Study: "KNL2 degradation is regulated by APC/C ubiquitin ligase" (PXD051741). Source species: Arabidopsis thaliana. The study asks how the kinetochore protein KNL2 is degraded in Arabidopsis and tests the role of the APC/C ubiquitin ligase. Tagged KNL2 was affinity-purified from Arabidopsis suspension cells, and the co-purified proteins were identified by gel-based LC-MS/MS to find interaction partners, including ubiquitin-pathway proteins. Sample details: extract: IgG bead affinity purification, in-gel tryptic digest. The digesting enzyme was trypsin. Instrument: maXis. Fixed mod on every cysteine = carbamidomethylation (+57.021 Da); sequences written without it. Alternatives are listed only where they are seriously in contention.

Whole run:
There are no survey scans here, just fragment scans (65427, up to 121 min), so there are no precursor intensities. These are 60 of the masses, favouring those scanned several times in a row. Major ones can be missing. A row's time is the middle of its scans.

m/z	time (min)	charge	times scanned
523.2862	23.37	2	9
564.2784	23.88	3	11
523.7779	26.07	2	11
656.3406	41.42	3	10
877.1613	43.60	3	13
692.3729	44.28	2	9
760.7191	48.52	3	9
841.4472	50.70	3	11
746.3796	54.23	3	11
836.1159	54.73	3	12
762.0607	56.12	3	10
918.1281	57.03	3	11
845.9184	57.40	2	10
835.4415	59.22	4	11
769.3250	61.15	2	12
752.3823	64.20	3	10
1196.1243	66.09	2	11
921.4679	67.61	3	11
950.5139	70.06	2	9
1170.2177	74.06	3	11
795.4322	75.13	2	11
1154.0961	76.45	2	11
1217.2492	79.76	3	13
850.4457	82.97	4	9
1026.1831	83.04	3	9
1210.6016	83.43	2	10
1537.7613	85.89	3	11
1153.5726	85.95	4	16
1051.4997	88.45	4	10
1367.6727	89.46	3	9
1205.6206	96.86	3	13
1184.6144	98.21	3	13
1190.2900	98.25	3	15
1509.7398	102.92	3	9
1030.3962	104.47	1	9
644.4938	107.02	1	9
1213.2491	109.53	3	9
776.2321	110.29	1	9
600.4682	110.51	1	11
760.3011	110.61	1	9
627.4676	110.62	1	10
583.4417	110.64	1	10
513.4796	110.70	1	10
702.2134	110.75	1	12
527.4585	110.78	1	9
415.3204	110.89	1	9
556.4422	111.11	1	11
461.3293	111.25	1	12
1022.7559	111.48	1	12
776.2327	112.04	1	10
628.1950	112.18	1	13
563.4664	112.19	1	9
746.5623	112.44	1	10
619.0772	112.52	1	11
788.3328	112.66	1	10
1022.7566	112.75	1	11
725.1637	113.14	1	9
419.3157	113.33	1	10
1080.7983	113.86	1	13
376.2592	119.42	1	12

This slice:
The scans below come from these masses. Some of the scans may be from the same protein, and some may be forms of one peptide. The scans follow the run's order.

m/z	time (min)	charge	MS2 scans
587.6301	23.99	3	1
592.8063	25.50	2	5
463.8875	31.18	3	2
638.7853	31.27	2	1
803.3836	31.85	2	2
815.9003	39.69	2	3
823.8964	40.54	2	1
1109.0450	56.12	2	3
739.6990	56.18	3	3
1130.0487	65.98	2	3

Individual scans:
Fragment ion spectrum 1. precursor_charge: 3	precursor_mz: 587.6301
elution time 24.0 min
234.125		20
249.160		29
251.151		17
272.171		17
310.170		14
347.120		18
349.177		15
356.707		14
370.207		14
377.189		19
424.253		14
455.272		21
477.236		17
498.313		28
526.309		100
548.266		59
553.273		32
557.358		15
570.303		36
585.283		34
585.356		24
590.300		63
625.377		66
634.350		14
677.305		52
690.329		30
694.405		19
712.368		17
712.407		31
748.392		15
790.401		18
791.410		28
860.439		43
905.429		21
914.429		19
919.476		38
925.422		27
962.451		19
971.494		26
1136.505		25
Peptide call: RLANAVSSGDLEAQDSK
How sure: 99%
Alternatives: nothing close
Identified fragments: 526.309 is b5, 625.377 is b6, 548.266 is y5, 677.305 is y6, 712.407 is b7, 498.313 is a5, 971.494 is b10, 1136.505 is y11, 905.429 is y8, 455.272 is b4, 962.451 is y9, 694.405 is b7-H2O, 790.401 is y7, 347.120 is int. SSGD, 477.236 is y4, 349.177 is y3, 370.207 is int. LANA, 356.707 is b7++

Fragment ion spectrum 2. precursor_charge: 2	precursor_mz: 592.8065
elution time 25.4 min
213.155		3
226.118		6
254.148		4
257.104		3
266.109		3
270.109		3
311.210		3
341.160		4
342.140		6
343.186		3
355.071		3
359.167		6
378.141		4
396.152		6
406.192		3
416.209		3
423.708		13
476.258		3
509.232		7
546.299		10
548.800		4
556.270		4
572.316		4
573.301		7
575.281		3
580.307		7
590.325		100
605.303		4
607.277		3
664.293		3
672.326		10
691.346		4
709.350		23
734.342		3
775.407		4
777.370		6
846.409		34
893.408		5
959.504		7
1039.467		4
Peptide call: [Delta:H(2)C(2)]-AGAIHEEIYR
How sure: 80%
Alternatives: other (20%)
Identified fragments: 846.409 is y6, 709.350 is y5, 423.708 is y6++, 580.307 is y4, 509.232 is int. IHEE, 226.118 is b3, 396.152 is int. HEE, 605.303 is b6, 691.346 is y5-H2O, 378.141 is int. HEE-H2O, 476.258 is b5, 734.342 is b7

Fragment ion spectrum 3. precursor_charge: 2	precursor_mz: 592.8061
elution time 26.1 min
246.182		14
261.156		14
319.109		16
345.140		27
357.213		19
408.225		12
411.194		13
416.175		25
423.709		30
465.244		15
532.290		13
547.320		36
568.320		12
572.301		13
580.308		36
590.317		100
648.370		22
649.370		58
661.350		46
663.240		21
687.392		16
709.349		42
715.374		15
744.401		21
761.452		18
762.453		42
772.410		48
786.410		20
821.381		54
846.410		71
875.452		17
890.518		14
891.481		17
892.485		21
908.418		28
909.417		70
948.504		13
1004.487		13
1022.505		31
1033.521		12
Peptide call: unidentified

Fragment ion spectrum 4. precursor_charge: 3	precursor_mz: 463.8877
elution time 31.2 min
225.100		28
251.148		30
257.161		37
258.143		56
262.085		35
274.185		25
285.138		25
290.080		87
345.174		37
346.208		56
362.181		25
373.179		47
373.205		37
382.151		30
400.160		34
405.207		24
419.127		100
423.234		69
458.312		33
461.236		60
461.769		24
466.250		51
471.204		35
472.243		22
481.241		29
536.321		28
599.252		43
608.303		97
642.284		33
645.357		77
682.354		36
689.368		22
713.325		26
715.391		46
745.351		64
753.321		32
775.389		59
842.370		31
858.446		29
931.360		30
Peptide call: LCEELHFDAQK
How sure: 99%
Alternatives: nothing close
Identified fragments: 608.303 is y5, 745.351 is y6, 461.236 is y4, 258.143 is y2-NH3, 346.208 is y3, 373.179 is y6++, 257.161 is y2-H2O, 400.160 is int. HFD, 858.446 is y7

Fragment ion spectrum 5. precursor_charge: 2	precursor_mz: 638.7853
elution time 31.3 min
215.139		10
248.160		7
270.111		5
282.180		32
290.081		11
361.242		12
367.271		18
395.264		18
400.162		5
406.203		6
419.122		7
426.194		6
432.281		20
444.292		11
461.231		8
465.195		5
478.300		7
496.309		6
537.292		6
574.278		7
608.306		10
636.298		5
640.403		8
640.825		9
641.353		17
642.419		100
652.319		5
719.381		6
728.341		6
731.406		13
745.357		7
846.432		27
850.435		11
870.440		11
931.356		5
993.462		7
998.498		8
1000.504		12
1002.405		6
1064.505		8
Relative to scan 4, this peptide measures about 113.09 Da lighter. Recurring here: that scan's y4, y5 and y6.
Peptide call: CEELHFDAQK
How sure: 90%
Alternatives: nothing close
Identified fragments: 290.081 is b2, 608.306 is y5, 461.231 is y4, 419.122 is b3, 745.357 is y6, 1002.405 is b8, 728.341 is y6-NH3, 931.356 is b7

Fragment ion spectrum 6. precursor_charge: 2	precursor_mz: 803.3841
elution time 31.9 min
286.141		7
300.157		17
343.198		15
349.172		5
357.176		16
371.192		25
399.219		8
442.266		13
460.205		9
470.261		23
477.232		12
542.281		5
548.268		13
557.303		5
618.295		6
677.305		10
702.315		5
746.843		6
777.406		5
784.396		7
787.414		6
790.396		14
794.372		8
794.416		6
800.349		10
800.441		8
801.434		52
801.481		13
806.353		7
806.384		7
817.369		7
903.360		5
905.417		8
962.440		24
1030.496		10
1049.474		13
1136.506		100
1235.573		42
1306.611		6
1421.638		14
Relative to scan 1, the neutral mass is about 155.11 Da lighter. Recurring here: scan 1's y3, y4, y5, y6, y7, y8, y9 and y11. Shifted by that mass: scan 1's b4 to 300.157 (b3 here), b5 to 371.192 (b4 here), b6 to 470.261 (b5 here).
Peptide call: LAN[Deamidated]AVSSGDLEAQDSK
How sure: 98%
Alternatives: nothing close
Identified fragments: 1136.506 is y11, 1235.573 is y12, 371.192 is b4, 962.440 is y9, 470.261 is b5, 300.157 is b3, 357.176 is int. AN[Deamidated]AV, 343.198 is a4, 790.396 is y7, 1421.638 is y14, 442.266 is a5, 548.268 is y5, 1049.474 is y10, 477.232 is y4, 677.305 is y6, 460.205 is y4-NH3, 794.372 is p-H2O++, 905.417 is y8, 286.141 is int. N[Deamidated]AV, 746.843 is y15++, 1306.611 is y13, 618.295 is y12++, 349.172 is y3, 702.315 is y14-H2O++

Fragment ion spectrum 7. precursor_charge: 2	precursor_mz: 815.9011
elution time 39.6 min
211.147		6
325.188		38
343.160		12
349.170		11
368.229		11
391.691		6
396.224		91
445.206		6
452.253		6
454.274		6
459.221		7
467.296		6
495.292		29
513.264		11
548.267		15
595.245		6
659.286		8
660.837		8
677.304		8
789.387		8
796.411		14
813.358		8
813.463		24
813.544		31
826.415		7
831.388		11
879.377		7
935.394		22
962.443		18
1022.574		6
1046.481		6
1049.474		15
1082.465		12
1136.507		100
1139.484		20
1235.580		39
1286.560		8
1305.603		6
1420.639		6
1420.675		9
Against scan 6, this peptide measures about 25.03 Da heavier. The peaks in common include that scan's y3, y5, y6, y9, y10, y11 and y12. Moved by the same mass: that scan's b3 to 325.188, b4 to 396.224, b5 to 495.292.
Peptide call: [Delta:H(2)C(2)]-LANAVSSGDLEAQDSK
How sure: 90%
Alternatives: nothing close
Identified fragments: 1136.507 is y11, 396.224 is b4, 1235.580 is y12, 325.188 is b3, 495.292 is b5, 962.443 is y9, 548.267 is y5, 1049.474 is y10, 368.229 is a4, 349.170 is y3, 677.304 is y6, 459.221 is y4-H2O, 467.296 is a5, 211.147 is b2

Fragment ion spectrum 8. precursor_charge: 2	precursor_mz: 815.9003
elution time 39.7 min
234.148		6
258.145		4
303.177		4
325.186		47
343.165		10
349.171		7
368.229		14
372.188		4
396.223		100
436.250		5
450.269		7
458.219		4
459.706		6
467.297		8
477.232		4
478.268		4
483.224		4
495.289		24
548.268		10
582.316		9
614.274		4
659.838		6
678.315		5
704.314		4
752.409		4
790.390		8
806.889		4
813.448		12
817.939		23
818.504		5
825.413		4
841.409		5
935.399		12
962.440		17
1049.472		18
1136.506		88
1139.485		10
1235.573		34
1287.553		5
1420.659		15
Same precursor as scan 7 and at about the same time. Recurring here: that scan's b4, b5, y3, y5, y9, y10, y11 and y12.
Peptide call: [Delta:H(2)C(2)]-LANAVSSGDLEAQDSK
How sure: 90%
Alternatives: nothing close
Identified fragments: 396.223 is b4, 1136.506 is y11, 325.186 is b3, 1235.573 is y12, 495.289 is b5, 1049.472 is y10, 962.440 is y9, 1420.659 is y14, 368.229 is a4, 548.268 is y5, 582.316 is b6, 790.390 is y7, 467.297 is a5, 349.171 is y3, 234.148 is y2, 841.409 is b9, 372.188 is int. NAVS, 477.232 is y4, 258.145 is int. AVS, 806.889 is p-H2O++, 478.268 is b5-NH3

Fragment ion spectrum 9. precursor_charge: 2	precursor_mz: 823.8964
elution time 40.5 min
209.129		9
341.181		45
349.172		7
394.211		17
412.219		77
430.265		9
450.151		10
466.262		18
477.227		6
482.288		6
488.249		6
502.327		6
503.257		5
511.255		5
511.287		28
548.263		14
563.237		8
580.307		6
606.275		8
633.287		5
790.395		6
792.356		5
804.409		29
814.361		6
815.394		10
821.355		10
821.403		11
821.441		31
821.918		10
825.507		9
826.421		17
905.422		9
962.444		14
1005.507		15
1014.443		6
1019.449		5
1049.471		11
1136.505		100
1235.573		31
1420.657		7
Compared with scan 7, the neutral mass is about 15.99 Da heavier. Recurring here: scan 7's y3, y5, y9, y10, y11 and y12. Moved by the same mass: scan 7's b3 to 341.181, b4 to 412.219, b5 to 511.287.
Peptide call: [Acetyl]-LANAVSSGDLEAQDSK
How sure: 85%
Alternatives: other (15%)
Identified fragments: 1136.505 is y11, 412.219 is b4, 341.181 is b3, 1235.573 is y12, 511.287 is b5, 394.211 is b4-H2O, 548.263 is y5, 962.444 is y9, 1049.471 is y10, 815.394 is p-NH3++, 209.129 is b2-H2O, 905.422 is y8, 1420.657 is y14, 349.172 is y3, 790.395 is y7, 477.227 is y4, 580.307 is b6-H2O

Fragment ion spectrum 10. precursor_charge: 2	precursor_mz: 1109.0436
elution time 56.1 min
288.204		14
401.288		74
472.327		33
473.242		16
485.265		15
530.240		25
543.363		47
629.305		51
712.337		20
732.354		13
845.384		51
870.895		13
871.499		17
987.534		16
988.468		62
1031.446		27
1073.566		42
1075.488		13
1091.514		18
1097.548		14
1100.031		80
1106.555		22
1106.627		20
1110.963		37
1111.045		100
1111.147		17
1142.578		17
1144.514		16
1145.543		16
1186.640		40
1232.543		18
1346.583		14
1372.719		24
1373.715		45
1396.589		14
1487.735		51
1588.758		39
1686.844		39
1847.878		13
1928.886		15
Peptide call: LQQCVTDGELSDDNVAALLR
How sure: 99%
Alternatives: nothing close
Identified fragments: 1100.031 is p-H2O++, 401.288 is y3, 988.468 is y18++, 1487.735 is y14, 629.305 is b5, 845.384 is b7, 543.363 is y5, 1073.566 is y10, 1186.640 is y11, 1588.758 is y15, 472.327 is y4, 1031.446 is b9, 530.240 is b4, 1372.719 is y13, 712.337 is b6-H2O, 871.499 is y8, 1144.514 is b10, 288.204 is y2, 1346.583 is b12, 1847.878 is y17

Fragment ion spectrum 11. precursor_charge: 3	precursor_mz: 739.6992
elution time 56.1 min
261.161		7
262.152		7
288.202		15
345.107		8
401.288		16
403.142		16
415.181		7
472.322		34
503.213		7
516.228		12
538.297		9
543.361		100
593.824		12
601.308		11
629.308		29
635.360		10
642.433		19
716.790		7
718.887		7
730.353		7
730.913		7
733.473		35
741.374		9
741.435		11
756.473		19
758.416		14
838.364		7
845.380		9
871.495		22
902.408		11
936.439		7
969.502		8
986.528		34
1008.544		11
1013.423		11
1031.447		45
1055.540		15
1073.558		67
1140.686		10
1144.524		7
The same neutral mass as scan 10, at another charge and at about the same time. Recurring here: scan 10's b9, b10, y2, y3, y4, y5, y8 and y10.
Peptide call: LQQCVTDGELSDDNVAALLR
How sure: 99%
Alternatives: nothing close
Identified fragments: 543.361 is y5, 1073.558 is y10, 1031.447 is b9, 986.528 is y9, 472.322 is y4, 629.308 is b5, 871.495 is y8, 642.433 is y6, 756.473 is y7, 401.288 is y3, 1055.540 is y10-H2O, 288.202 is y2, 593.824 is y11++, 601.308 is a5, 902.408 is b8, 845.380 is b7, 345.107 is int. DDN, 969.502 is y9-NH3, 1144.524 is b10, 730.353 is b6, 415.181 is int. DGEL

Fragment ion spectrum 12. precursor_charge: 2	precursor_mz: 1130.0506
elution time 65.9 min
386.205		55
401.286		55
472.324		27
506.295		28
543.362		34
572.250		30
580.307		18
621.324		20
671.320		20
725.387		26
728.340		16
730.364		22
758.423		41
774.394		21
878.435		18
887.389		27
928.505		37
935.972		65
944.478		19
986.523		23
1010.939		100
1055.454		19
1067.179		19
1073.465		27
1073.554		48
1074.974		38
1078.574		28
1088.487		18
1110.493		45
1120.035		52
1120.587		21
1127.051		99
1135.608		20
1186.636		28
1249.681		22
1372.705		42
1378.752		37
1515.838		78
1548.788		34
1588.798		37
Peptide call: [Acetyl]-LQQCVTDGELSDDNVAALLR
How sure: 35%
Alternatives: other (65%)
Identified fragments: 401.286 is y3, 1073.554 is y10, 1372.705 is y13, 1588.798 is y15, 543.362 is y5, 572.250 is b4, 1186.636 is y11, 472.324 is y4, 1073.465 is b9, 887.389 is b7, 986.523 is y9, 671.320 is b5, 1055.454 is b9-H2O

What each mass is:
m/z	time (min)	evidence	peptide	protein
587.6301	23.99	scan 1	RLANAVSSGDLEAQDSK	TIC110
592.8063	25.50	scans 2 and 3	[Delta:H(2)C(2)]-AGAIHEEIYR (uncertain)	TIC110, if the peptide is right
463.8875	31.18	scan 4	LCEELHFDAQK	TIC110
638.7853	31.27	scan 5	CEELHFDAQK	TIC110
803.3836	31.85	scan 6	LAN[Deamidated]AVSSGDLEAQDSK	TIC110
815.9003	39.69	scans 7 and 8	[Delta:H(2)C(2)]-LANAVSSGDLEAQDSK	TIC110
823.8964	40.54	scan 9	[Acetyl]-LANAVSSGDLEAQDSK	TIC110
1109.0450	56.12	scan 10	LQQCVTDGELSDDNVAALLR	TIC110
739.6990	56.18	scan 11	LQQCVTDGELSDDNVAALLR	TIC110
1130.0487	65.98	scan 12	[Acetyl]-LQQCVTDGELSDDNVAALLR (only a guess)	TIC110, if the peptide is right

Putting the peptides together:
- Scans 1, 4, 5, 6, 7, 8, 9, 10 and 11: 5 peptides of Protein TIC110, chloroplastic (TIC110, Q8LPR9). These scans cover residues 477-493, 500-510 and 523-542 of its 1016 residues. Scans 2 and 12 may belong here too.